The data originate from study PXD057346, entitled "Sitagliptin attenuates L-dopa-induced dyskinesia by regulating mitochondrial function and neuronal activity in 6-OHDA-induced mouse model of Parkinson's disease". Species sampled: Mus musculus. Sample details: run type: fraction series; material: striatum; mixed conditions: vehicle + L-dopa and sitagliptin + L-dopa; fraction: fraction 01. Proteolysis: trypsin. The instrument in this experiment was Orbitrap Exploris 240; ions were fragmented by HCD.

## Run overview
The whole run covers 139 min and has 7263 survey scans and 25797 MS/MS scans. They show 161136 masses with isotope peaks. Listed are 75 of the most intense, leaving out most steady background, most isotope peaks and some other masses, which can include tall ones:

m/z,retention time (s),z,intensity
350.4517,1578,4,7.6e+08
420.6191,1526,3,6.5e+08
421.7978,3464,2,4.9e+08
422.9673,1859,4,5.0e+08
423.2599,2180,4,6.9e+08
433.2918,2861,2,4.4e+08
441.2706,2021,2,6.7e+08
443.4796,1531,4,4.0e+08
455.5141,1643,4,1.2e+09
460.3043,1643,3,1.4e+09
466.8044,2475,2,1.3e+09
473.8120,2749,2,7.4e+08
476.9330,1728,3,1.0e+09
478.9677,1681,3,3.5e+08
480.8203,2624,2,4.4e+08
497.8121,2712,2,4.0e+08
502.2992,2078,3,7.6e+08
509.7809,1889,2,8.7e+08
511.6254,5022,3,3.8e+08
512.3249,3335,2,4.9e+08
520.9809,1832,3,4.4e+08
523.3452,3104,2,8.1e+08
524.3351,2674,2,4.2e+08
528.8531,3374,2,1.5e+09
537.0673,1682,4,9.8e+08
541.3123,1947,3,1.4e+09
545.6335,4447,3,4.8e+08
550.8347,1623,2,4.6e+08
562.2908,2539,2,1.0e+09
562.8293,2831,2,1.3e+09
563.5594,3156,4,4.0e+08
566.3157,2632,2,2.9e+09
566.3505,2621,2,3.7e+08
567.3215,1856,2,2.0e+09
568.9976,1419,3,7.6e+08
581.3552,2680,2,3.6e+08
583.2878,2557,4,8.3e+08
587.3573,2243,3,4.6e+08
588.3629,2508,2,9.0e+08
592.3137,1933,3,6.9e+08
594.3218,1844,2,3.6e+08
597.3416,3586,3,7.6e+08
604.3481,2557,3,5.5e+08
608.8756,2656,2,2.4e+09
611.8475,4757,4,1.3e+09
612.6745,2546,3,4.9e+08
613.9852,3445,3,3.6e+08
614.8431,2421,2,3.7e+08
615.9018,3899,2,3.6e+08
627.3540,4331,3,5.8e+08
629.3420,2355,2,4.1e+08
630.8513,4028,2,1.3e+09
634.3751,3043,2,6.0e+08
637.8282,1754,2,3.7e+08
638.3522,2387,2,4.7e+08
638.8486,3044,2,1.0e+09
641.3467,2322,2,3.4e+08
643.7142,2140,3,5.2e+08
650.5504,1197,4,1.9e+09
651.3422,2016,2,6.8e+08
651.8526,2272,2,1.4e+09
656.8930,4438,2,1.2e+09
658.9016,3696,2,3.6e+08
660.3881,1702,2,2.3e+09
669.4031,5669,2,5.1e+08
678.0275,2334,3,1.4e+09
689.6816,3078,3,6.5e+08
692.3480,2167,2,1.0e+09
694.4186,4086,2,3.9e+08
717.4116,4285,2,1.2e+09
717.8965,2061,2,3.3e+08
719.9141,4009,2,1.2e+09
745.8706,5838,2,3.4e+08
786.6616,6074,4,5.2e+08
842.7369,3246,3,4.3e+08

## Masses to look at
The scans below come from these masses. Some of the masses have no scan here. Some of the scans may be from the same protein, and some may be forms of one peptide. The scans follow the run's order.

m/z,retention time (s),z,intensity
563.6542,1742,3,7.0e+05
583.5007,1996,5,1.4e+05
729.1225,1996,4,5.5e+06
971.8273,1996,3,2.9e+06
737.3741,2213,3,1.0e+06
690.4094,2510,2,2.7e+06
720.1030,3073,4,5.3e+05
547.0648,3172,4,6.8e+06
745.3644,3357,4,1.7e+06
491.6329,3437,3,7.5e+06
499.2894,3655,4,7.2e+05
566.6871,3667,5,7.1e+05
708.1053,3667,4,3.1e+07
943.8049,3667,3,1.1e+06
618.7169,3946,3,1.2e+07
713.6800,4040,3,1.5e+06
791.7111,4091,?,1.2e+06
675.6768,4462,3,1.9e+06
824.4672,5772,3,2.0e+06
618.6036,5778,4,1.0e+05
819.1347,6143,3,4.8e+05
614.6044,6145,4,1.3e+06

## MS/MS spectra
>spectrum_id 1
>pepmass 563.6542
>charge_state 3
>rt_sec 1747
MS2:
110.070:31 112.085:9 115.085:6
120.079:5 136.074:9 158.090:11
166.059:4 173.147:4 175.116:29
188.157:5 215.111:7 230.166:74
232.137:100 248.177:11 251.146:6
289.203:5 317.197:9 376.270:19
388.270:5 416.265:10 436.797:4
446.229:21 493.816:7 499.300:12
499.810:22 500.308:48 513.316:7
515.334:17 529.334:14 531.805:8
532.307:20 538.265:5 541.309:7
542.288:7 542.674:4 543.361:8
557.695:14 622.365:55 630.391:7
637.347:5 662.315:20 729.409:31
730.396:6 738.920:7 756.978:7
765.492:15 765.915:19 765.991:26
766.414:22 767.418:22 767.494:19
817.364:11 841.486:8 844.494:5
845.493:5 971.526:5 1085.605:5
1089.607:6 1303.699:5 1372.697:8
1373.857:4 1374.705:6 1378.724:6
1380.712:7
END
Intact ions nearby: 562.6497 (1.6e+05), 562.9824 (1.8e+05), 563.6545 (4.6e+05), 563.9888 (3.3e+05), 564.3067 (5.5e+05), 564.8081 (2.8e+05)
Peak identities: 112.085 imm(R-NH3), 158.090 y1-NH3, 175.116 y1, 215.111 y2-NH3, 230.166 intact tag, 232.137 y2, 289.203 a1, 317.197 b1, 388.270 a2, 416.265 b2, 436.797 b4++, 446.229 y4, 493.816 b6++, 515.334 b3, 529.334 b7++, 622.365 b9++, 637.347 y11++, 729.409 b11++, 817.364 y9
Leading candidate: (tmt)-SVVK(tmt)GGAADVDGR
Confidence: firm, 99%
Other contenders: none
Source protein: Afadin (Afdn, Q9QZQ1)

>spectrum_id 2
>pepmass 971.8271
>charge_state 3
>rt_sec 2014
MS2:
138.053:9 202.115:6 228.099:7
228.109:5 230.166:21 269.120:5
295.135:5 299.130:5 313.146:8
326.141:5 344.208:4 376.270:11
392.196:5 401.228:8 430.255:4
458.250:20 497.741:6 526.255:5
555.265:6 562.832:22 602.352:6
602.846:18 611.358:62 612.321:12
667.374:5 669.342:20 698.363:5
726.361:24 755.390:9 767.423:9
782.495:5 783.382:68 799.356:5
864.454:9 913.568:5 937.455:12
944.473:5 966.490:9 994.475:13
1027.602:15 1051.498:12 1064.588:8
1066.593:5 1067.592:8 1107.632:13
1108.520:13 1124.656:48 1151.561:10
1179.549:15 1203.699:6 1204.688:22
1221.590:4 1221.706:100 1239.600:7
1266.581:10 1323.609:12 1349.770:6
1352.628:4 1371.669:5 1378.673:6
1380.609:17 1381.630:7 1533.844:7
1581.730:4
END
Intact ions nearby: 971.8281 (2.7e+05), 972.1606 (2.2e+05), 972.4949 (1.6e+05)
Peak identities: 230.166 intact tag, 269.120 int. GGGP, 295.135 int. PSQ-H2O, 299.130 int. SGGP, 313.146 int. PSQ, 326.141 int. PGGGG, 344.208 b2, 376.270 y1, 401.228 b3, 430.255 a4, 458.250 b4, 562.832 y10++, 602.846 y11-NH3++, 611.358 y11++, 612.321 b6, 669.342 b7, 698.363 a8, 726.361 b8, 755.390 a9, 767.423 y14++, 782.495 y5-NH3, 783.382 b9, 913.568 y7, 937.455 b11, 994.475 b12, 1027.602 y9, 1051.498 b13, 1107.632 y10-NH3, 1108.520 b14, 1124.656 y10, 1151.561 a15, 1179.549 b15, 1204.688 y11-NH3, 1221.706 y11, 1266.581 b16, 1323.609 b17, 1349.770 y12, 1533.844 y14
Leading candidate: (tmt)-GGGGPGGGGPGGGGASGGPSQPPGGGGPGIRK(tmt)
Confidence: firm, 99%
Other contenders: none
Source protein: Far upstream element-binding protein 2 (Khsrp, Q3U0V1)

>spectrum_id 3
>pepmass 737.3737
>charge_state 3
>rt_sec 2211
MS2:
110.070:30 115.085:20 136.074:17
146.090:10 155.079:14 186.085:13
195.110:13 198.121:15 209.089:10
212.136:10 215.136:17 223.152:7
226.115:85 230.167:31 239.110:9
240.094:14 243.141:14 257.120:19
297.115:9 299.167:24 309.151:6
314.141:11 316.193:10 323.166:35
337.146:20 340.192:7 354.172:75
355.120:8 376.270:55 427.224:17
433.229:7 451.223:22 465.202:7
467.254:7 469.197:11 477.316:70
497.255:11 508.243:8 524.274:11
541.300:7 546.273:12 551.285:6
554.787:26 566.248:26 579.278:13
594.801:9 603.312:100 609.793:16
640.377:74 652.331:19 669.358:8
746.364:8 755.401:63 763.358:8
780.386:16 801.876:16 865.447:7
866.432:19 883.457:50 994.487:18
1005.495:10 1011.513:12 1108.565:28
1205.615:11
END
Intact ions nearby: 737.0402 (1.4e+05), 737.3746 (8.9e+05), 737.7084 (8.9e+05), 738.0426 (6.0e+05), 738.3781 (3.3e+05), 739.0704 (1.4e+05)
Peak identities: 136.074 imm(Y), 155.079 int. PG, 186.085 int. GQ, 195.110 int. PP, 198.121 int. QP-CO, 226.115 int. QP, 230.167 intact tag, 257.120 int. QQ, 299.167 b3, 314.141 int. GQQ, 323.166 int. PPQ, 354.172 int. QQP, 376.270 y1, 427.224 b4, 433.229 y5-H2O++, 451.223 int. PQQP, 469.197 int. PQQD, 477.316 y2, 497.255 y6-H2O++, 508.243 int. PQQPG, 524.274 b5, 546.273 y7-NH3++, 554.787 y7++, 566.248 int. PPQQD, 579.278 int. PQQPGA, 594.801 y8-NH3++, 603.312 y8++, 640.377 y3, 652.331 b6, 755.401 y4, 763.358 b7-NH3, 780.386 b7, 865.447 y5-H2O, 866.432 y5-NH3, 883.457 y5, 994.487 y6-NH3, 1005.495 b10, 1011.513 y6, 1108.565 y7, 1205.615 y8
Leading candidate: IGQQPQQPGAPPQQDYTK(tmt)
Confidence: firm, 99%
Other contenders: none
Source protein: Far upstream element-binding protein 2 (Khsrp, Q3U0V1)

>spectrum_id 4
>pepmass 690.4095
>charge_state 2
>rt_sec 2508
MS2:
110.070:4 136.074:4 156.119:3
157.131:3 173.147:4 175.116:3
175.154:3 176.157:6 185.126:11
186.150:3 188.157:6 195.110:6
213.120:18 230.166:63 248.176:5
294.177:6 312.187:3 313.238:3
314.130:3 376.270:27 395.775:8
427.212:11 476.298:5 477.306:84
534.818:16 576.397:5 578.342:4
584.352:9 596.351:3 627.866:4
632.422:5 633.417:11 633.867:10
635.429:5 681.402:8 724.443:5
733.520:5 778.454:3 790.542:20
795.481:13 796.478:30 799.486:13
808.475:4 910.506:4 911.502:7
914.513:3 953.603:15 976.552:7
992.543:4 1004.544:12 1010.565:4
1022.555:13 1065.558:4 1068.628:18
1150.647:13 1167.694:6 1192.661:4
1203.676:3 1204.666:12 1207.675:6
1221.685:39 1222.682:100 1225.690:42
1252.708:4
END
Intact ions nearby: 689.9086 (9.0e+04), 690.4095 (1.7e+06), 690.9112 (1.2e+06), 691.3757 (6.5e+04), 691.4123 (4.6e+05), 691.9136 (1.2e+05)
Peak identities: nothing assigned
Leading candidate: unassigned

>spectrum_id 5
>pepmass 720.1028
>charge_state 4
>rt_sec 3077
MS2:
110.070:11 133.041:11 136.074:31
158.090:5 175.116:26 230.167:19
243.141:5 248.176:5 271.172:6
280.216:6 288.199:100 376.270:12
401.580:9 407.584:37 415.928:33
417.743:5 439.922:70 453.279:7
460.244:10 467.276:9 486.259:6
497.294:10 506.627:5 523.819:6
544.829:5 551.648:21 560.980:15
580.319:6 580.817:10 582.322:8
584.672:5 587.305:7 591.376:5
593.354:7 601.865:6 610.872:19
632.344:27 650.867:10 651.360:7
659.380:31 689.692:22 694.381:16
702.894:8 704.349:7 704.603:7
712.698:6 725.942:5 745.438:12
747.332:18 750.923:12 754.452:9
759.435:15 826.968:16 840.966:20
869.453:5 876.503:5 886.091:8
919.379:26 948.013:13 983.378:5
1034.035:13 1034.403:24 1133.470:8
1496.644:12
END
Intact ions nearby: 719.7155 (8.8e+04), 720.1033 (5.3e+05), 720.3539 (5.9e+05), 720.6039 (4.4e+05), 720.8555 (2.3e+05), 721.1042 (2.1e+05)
Peak identities: 133.041 imm(C(cam)), 136.074 imm(Y), 158.090 y1-NH3, 175.116 y1, 230.167 intact tag, 271.172 y2-NH3, 288.199 y2, 401.580 b6+++, 417.743 b3++, 439.922 b7+++, 467.276 b4++, 486.259 y4-CH4SO, 506.627 b9+++, 523.819 b5++, 560.980 b10+++, 587.305 y5-CH4SO, 593.354 b6-NH3++, 601.865 b6++, 632.344 b12+++, 650.867 b7-NH3++, 659.380 b7++, 689.692 b14+++, 694.381 b8-NH3++, 702.894 b8++, 747.332 y6-CH4SO, 750.923 b9-NH3++, 759.435 b9++, 840.966 b10++, 919.379 y8-CH4SO, 948.013 b12++, 983.378 y8, 1034.035 b14++, 1034.403 y9-CH4SO, 1133.470 y10-CH4SO, 1496.644 y13-CH4SO
Leading candidate: (tmt)-K(tmt)C(cam)SVIRDSLYVDGDC(cam)TM(ox)DIR
Confidence: firm, 99%
Other contenders: none
Source protein: Profilin-2 (Pfn2, Q9JJV2)

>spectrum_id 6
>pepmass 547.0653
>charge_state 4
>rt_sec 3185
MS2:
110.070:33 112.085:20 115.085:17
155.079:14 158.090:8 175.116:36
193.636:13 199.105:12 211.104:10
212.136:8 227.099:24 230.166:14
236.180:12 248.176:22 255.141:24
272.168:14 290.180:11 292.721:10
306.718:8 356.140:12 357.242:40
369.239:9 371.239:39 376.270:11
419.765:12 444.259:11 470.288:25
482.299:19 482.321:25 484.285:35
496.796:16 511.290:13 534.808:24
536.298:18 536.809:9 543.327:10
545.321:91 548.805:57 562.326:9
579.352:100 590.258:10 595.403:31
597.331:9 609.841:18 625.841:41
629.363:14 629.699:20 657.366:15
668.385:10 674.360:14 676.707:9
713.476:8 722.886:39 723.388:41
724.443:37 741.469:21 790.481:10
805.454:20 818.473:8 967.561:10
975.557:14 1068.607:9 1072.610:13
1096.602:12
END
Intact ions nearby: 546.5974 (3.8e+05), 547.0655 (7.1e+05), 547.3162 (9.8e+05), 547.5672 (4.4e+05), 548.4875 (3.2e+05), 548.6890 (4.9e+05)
Peak identities: 112.085 imm(R-NH3), 155.079 int. PG, 158.090 y1-NH3, 175.116 y1, 193.636 b1++, 199.105 int. EP-CO, 227.099 int. EP, 230.166 intact tag, 255.141 y2-NH3, 272.168 y2, 290.180 y5++, 306.718 b3++, 356.140 int. EPE, 371.239 b4++, 419.765 b5++, 482.299 y4, 482.321 b2-NH3, 484.285 b6++, 496.796 y9++, 511.290 int. PGLSR, 536.298 b12+++, 536.809 y10-NH3++, 545.321 y10++, 548.805 b7++, 562.326 y5-NH3, 579.352 y5, 595.403 b3-NH3, 597.331 b8++, 609.841 y11++, 625.841 b9++, 674.360 y12++, 713.476 a4, 722.886 y13++, 723.388 y13++ iso1, 724.443 b4-NH3, 741.469 b4, 805.454 y7-NH3, 967.561 b6, 975.557 y9-NH3, 1068.607 a7, 1072.610 y10-NH3, 1096.602 b7
Leading candidate: (tmt)-RLLEPEEPGLSRPPLPR
Confidence: firm, 99%
Other contenders: none
Source protein: Afadin (Afdn, Q9QZQ1)

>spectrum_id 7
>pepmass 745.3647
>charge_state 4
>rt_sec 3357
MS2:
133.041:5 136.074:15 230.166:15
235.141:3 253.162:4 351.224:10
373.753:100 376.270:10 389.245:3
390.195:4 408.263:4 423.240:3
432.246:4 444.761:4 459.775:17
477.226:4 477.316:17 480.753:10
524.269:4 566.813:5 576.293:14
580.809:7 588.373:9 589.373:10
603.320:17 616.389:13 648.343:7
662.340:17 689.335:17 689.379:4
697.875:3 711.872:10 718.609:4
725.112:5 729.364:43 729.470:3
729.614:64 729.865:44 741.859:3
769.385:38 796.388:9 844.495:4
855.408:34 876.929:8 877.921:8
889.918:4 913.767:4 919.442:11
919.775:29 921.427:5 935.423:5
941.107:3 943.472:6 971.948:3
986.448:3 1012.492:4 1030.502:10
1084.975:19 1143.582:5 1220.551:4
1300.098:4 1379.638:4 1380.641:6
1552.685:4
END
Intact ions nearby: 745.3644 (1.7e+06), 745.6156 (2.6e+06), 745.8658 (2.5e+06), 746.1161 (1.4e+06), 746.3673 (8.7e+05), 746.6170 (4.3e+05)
Peak identities: 133.041 imm(C(cam)), 136.074 imm(Y), 230.166 intact tag, 373.753 y4++, 376.270 y1, 390.195 b1, 423.240 b5++, 477.226 b2, 477.316 y2, 480.753 b6++, 524.269 b7++, 576.293 b3, 580.809 b8++, 616.389 y3-NH3, 662.340 b9++, 689.379 b4, 711.872 b10++, 729.364 parent-CH4SO++++, 729.470 y4-NH3, 729.614 parent-CH4SO++++ iso1, 729.865 parent-CH4SO++++ iso2, 769.385 b11++, 844.495 y5-NH3, 855.408 b13++, 935.423 b14++, 943.472 b6-NH3, 1030.502 b7-NH3, 1143.582 b8-NH3
Leading candidate: (tmt)-C(cam)SVIRDSLYVDGDC(cam)TM(ox)DIRTK(tmt)
Confidence: firm, 99%
Other contenders: none
Source protein: Profilin-2 (Pfn2, Q9JJV2)

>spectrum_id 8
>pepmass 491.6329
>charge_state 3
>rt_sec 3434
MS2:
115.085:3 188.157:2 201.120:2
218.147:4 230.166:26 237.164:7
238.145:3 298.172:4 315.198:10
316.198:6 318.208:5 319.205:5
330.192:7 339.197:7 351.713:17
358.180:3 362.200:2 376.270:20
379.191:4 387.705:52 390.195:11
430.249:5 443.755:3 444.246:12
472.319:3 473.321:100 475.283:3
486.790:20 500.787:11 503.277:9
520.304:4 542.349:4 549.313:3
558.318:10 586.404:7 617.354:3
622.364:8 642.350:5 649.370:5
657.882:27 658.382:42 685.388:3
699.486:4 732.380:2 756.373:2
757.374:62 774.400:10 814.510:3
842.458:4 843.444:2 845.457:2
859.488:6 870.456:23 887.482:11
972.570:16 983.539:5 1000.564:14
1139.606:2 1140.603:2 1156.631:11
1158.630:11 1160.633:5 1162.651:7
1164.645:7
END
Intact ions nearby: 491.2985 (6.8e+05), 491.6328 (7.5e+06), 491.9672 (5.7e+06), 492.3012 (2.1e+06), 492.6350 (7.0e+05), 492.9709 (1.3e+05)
Peak identities: 230.166 intact tag, 237.164 y2++, 330.192 b3++, 362.200 a1, 376.270 y1, 379.191 b4-NH3++, 387.705 b4++, 390.195 b1, 444.246 b5++, 473.321 y2, 475.283 a2, 500.787 b6++, 503.277 b2, 542.349 y7++, 549.313 b7++, 586.404 y3, 642.350 b3-NH3, 699.486 y4, 757.374 b4-NH3, 774.400 b4, 814.510 y5, 859.488 a5, 870.456 b5-NH3, 887.482 b5, 972.570 a6, 983.539 b6-NH3, 1000.564 b6
Leading candidate: (tmt)-C(cam)IRDLIPK(tmt)
Confidence: firm, 99%
Other contenders: none
Source protein: Dynamin-3 (Dnm3, Q8BZ98)

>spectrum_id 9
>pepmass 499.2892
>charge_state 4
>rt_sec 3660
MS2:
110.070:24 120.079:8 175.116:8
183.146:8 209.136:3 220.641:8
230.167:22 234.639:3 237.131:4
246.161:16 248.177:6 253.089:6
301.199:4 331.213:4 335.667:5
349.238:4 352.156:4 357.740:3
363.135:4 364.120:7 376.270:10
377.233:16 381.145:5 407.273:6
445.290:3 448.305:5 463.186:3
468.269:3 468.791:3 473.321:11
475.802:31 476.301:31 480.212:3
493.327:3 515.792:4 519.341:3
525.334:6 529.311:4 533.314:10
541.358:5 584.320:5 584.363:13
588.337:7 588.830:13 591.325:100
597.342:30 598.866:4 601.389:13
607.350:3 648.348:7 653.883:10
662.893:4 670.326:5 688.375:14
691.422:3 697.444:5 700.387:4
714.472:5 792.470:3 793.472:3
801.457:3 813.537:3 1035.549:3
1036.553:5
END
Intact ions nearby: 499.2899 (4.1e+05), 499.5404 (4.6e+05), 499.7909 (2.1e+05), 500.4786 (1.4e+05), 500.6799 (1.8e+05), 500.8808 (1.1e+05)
Peak identities: 110.070 imm(H), 120.079 imm(F), 175.116 y1, 209.136 int. HV-CO, 230.167 intact tag, 237.131 int. HV, 253.089 int. DH, 301.199 y3++, 349.238 a1, 352.156 int. DHV, 357.740 y4++, 377.233 b1, 381.145 int. QDH, 407.273 y5++, 448.305 a2, 475.802 y6++, 476.301 b2, 480.212 int. QDHV, 533.314 y7++, 584.363 y3-NH3, 588.337 y8-H2O++, 588.830 y8-NH3++, 591.325 b3, 597.342 y8++, 601.389 y3, 607.350 b12+++, 653.883 y9++, 688.375 b4, 697.444 y4-NH3, 714.472 y4, 801.457 b5, 813.537 y5
Leading candidate: (tmt)-FVDPIQDHVLS(-h2o)K(tmt)R
Confidence: good, 90%
Other contenders: none
Source protein: Afadin (Afdn, Q9QZQ1)

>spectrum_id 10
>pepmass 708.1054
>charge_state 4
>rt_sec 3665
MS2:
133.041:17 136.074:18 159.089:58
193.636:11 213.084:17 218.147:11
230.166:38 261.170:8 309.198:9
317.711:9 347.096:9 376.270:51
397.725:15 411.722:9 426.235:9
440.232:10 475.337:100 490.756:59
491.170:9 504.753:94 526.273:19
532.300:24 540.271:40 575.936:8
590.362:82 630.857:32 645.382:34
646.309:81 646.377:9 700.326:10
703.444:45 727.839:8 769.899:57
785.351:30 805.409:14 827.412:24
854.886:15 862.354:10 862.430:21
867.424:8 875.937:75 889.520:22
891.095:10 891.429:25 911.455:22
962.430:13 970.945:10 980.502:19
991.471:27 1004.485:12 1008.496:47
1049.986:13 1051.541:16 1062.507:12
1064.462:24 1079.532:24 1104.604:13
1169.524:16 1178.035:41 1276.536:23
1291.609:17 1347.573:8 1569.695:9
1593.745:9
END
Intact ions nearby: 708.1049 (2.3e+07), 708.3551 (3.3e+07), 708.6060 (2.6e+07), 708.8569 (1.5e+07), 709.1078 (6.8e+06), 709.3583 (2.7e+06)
Peak identities: 133.041 imm(C(cam)), 136.074 imm(Y), 159.089 imm(W), 193.636 b1++, 213.084 int. PD, 230.166 intact tag, 347.096 int. C(cam)GE, 376.270 y1, 411.722 b4++, 440.232 b5++, 475.337 y2, 491.170 int. PDYD, 504.753 b6++, 532.300 b2-NH3, 540.271 b7++, 575.936 b12+++, 590.362 y3, 630.857 y8++, 645.382 b3-NH3, 646.309 b9++, 703.444 y4, 727.839 b10++, 769.899 y10++, 785.351 b11++, 805.409 b4-NH3, 827.412 y11++, 854.886 b12-NH3++, 862.430 b5-NH3, 867.424 y12-NH3++, 875.937 y12++, 889.520 y5, 911.455 y13++, 962.430 b14-NH3++, 970.945 b14++, 980.502 a6, 991.471 b6-NH3, 1004.485 y15++, 1008.496 b6, 1051.541 a7, 1062.507 b7-NH3, 1079.532 b7, 1104.604 y7, 1169.524 b17-NH3++, 1178.035 b17++, 1291.609 b9, 1569.695 b11
Leading candidate: (tmt)-RYIC(cam)GEAPDYDRSQWLDVK(tmt)
Confidence: firm, 99%
Other contenders: none
Source protein: Glutathione S-transferase Mu 5 (Gstm5, P48774)

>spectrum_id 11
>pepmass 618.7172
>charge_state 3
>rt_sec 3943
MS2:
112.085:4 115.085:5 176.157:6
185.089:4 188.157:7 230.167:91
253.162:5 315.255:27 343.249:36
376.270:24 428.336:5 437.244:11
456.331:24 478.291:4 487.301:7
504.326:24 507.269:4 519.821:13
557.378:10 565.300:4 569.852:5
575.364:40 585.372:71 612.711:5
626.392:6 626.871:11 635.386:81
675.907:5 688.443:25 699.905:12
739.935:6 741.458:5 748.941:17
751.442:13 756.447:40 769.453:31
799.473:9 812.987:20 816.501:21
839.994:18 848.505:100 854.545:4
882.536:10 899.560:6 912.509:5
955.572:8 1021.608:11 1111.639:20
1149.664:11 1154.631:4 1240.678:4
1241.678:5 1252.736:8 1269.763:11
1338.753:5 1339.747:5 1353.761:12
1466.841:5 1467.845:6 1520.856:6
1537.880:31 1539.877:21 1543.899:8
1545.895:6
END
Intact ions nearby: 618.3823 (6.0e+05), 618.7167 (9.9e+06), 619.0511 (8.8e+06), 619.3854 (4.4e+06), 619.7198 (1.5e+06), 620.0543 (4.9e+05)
Peak identities: nothing assigned
Leading candidate: no confident match

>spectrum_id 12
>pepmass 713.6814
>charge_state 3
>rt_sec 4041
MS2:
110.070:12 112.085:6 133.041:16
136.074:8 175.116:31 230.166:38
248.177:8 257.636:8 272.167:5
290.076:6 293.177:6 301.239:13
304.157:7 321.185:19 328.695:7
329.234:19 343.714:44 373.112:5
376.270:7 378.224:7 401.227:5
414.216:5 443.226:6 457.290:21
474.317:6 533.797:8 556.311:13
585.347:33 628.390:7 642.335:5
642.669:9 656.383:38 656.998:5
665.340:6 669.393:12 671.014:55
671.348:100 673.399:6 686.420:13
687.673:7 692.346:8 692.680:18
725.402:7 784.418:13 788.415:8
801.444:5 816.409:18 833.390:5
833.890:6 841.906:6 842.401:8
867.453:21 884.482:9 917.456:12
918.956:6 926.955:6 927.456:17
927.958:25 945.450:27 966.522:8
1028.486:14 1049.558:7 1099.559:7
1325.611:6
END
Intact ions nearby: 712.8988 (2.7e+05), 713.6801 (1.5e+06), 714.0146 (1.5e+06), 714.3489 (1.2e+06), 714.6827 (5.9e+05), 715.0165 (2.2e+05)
Peak identities: 112.085 imm(R-NH3), 133.041 imm(C(cam)), 175.116 y1, 230.166 intact tag, 301.239 a1, 304.157 y2, 329.234 b1, 343.714 y5++, 401.227 y6++, 443.226 y3-NH3, 457.290 b2, 556.311 y4-NH3, 585.347 b3, 628.390 a4, 656.383 b4, 669.393 y5-NH3, 686.420 y5, 692.346 parent-CH4SO+++, 692.680 parent-CH4SO+++ iso1, 784.418 y6-NH3, 788.415 a5, 801.444 y6, 816.409 b5, 884.482 y7-CH4SO, 917.456 a6, 945.450 b6, 1028.486 b7-CH4SO
Leading candidate: (tmt)-VQQAC(cam)EM(ox)VM(ox)DILRER
Confidence: firm, 99%
Other contenders: none
Source protein: Far upstream element-binding protein 2 (Khsrp, Q3U0V1)

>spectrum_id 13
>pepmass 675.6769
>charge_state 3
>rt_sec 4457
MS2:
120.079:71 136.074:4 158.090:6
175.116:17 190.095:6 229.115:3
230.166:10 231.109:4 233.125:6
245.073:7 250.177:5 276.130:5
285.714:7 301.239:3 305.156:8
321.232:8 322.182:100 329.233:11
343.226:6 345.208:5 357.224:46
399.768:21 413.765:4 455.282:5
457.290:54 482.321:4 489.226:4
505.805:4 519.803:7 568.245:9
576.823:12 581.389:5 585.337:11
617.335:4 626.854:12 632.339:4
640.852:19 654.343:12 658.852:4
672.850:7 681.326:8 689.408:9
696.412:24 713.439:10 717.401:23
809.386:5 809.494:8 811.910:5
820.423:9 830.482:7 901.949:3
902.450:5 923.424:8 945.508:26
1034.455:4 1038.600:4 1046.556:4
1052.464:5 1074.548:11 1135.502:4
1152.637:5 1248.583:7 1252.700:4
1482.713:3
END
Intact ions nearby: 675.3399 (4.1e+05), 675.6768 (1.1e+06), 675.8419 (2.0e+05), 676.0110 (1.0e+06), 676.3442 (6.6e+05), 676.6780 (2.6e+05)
Peak identities: 120.079 imm(F), 158.090 y1-NH3, 175.116 y1, 229.115 int. DI, 230.166 intact tag, 250.177 b2++, 305.156 y2-NH3, 322.182 y2, 357.224 b4++, 413.765 b5++, 482.321 b2-NH3, 568.245 y4, 581.389 b3-NH3, 654.343 parent-CH4SO+++, 672.850 b9++, 681.326 y5, 696.412 b4-NH3, 713.439 b4, 809.386 y6, 809.494 b5-NH3, 923.424 y7, 1034.455 y8-H2O, 1038.600 b7-CH4SO, 1052.464 y8, 1135.502 y9-CH4SO, 1152.637 b8-CH4SO, 1248.583 y10-CH4SO
Leading candidate: (tmt)-IRVDIM(ox)ENQIMDFR
Confidence: firm, 99%
Other contenders: none
Source protein: Glutathione S-transferase Mu 5 (Gstm5, P48774)

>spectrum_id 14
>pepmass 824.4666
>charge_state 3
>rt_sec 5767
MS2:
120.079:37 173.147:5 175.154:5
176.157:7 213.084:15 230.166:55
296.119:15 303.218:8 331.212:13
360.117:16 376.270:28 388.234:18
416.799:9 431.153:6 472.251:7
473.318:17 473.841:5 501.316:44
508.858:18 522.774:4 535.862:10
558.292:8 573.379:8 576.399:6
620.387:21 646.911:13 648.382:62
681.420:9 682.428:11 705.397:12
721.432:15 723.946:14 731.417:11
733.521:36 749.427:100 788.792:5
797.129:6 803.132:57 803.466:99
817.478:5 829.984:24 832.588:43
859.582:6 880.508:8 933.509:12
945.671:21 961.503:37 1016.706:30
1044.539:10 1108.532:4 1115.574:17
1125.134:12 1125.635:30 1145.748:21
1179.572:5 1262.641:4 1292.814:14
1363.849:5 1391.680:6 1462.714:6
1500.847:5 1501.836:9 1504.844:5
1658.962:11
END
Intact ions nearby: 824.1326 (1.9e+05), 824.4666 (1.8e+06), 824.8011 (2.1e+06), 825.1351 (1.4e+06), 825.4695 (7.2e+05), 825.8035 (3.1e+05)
Peak identities: 120.079 imm(F), 213.084 int. PD, 230.166 intact tag, 303.218 a1, 331.212 b1, 360.117 int. PDM(ox), 376.270 y1, 388.234 b2, 416.799 y3++, 431.153 int. PDM(ox)A, 473.318 a3, 501.316 b3, 508.858 y5++, 573.379 y6++, 620.387 a4, 646.911 y7++, 648.382 b4, 682.428 y8++, 721.432 a5, 731.417 b5-H2O, 733.521 y2, 749.427 b5, 803.132 parent-CH4SO+++, 803.466 parent-CH4SO+++ iso1, 832.588 y3, 933.509 a7, 945.671 y4, 961.503 b7, 1016.706 y5, 1044.539 b8-CH4SO, 1108.532 b8, 1115.574 b9-CH4SO, 1145.748 y6, 1179.572 b9, 1262.641 b10-CH4SO, 1292.814 y7, 1363.849 y8, 1391.680 b11-CH4SO, 1462.714 b12-CH4SO, 1658.962 y11-CH4SO
Leading candidate: (tmt)-TGLFTPDM(ox)AFEAIVK(tmt)K(tmt)
Confidence: firm, 99%
Other contenders: none
Source protein: Dynamin-3 (Dnm3, Q8BZ98)

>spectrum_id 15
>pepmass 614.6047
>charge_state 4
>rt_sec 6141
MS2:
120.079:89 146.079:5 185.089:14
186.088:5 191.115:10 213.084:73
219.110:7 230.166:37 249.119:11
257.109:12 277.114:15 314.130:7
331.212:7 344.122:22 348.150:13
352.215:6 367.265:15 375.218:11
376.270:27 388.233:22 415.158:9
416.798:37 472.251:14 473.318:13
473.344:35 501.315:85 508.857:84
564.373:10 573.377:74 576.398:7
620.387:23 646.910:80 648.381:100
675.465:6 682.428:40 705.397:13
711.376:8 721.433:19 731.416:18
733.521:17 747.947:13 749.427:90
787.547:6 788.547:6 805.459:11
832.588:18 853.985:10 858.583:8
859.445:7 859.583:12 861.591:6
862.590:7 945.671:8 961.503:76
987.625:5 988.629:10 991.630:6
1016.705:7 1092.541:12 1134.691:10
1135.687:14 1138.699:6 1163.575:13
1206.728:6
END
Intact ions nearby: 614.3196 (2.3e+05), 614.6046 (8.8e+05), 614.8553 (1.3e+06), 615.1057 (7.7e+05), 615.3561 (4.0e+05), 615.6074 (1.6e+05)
Compared with scan 14, this peptide measures about 15.99 Da lighter. Recurring here: that scan's y3, y3++, y4, y5, y5++, y6++, y7++ and y8++. Shifted by that mass: that scan's b8 to 1092.541, b9 to 1163.575.
Peak identities: 120.079 imm(F), 185.089 int. PD-CO, 191.115 int. AF-CO, 213.084 int. PD, 219.110 int. AF, 230.166 intact tag, 249.119 int. FT, 277.114 int. FE, 314.130 int. TPD, 331.212 b1, 344.122 int. PDM, 348.150 int. AFE, 367.265 y2++, 376.270 y1, 388.233 b2, 415.158 int. PDMA, 416.798 y3++, 473.318 a3, 473.344 y4++, 501.315 b3, 508.857 y5++, 564.373 y6-H2O++, 573.377 y6++, 620.387 a4, 646.910 y7++, 648.381 b4, 682.428 y8++, 721.433 a5, 731.416 b5-H2O, 733.521 y2, 747.947 y9++, 749.427 b5, 805.459 y10++, 832.588 y3, 853.985 y11++, 945.671 y4, 961.503 b7, 1016.705 y5, 1092.541 b8, 1163.575 b9
Leading candidate: (tmt)-TGLFTPDMAFEAIVK(tmt)K(tmt)
Confidence: firm, 99%
Other contenders: none
Source protein: Dynamin-3 (Dnm3, Q8BZ98)

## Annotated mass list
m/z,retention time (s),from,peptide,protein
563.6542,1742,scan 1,(tmt)-SVVK(tmt)GGAADVDGR,Afdn
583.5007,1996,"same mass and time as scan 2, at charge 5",(tmt)-GGGGPGGGGPGGGGASGGPSQPPGGGGPGIRK(tmt),Khsrp
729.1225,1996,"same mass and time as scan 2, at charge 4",(tmt)-GGGGPGGGGPGGGGASGGPSQPPGGGGPGIRK(tmt),Khsrp
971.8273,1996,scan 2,(tmt)-GGGGPGGGGPGGGGASGGPSQPPGGGGPGIRK(tmt),Khsrp
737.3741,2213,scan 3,IGQQPQQPGAPPQQDYTK(tmt),Khsrp
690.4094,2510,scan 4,no label,-
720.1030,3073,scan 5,(tmt)-K(tmt)C(cam)SVIRDSLYVDGDC(cam)TM(ox)DIR,Pfn2
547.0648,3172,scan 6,(tmt)-RLLEPEEPGLSRPPLPR,Afdn
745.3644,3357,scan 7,(tmt)-C(cam)SVIRDSLYVDGDC(cam)TM(ox)DIRTK(tmt),Pfn2
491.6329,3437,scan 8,(tmt)-C(cam)IRDLIPK(tmt),Dnm3
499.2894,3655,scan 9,(tmt)-FVDPIQDHVLS(-h2o)K(tmt)R,Afdn
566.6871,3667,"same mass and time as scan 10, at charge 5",(tmt)-RYIC(cam)GEAPDYDRSQWLDVK(tmt),Gstm5
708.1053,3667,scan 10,(tmt)-RYIC(cam)GEAPDYDRSQWLDVK(tmt),Gstm5
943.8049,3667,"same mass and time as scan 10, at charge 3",(tmt)-RYIC(cam)GEAPDYDRSQWLDVK(tmt),Gstm5
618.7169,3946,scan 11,no label,-
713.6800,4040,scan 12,(tmt)-VQQAC(cam)EM(ox)VM(ox)DILRER,Khsrp
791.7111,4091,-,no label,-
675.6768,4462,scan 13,(tmt)-IRVDIM(ox)ENQIMDFR,Gstm5
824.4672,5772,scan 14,(tmt)-TGLFTPDM(ox)AFEAIVK(tmt)K(tmt),Dnm3
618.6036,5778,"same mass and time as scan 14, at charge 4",(tmt)-TGLFTPDM(ox)AFEAIVK(tmt)K(tmt),Dnm3
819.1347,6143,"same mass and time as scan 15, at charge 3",(tmt)-TGLFTPDMAFEAIVK(tmt)K(tmt),Dnm3
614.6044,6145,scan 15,(tmt)-TGLFTPDMAFEAIVK(tmt)K(tmt),Dnm3

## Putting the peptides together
- Scans 1, 6 and 9: 3 peptides of Afadin (Afdn, Q9QZQ1). These scans cover residues 499-511, 1039-1051 and 1672-1688 of its 1820 residues.
- Scans 2, 3 and 12: 3 peptides of Far upstream element-binding protein 2 (Khsrp, Q3U0V1). These scans cover residues 41-72, 293-307 and 630-647 of its 748 residues.
- Scans 5 and 7: 2 peptides of Profilin-2 (Pfn2, Q9JJV2). These scans cover residues 70-91 of its 140 residues.
- Scans 8, 14 and 15: 2 peptides of Dynamin-3 (Dnm3, Q8BZ98). These scans cover residues 400-415 and 670-677 of its 863 residues.
- Scans 10 and 13: 2 peptides of Glutathione S-transferase Mu 5 (Gstm5, P48774). These scans cover residues 35-53 and 98-111 of its 224 residues.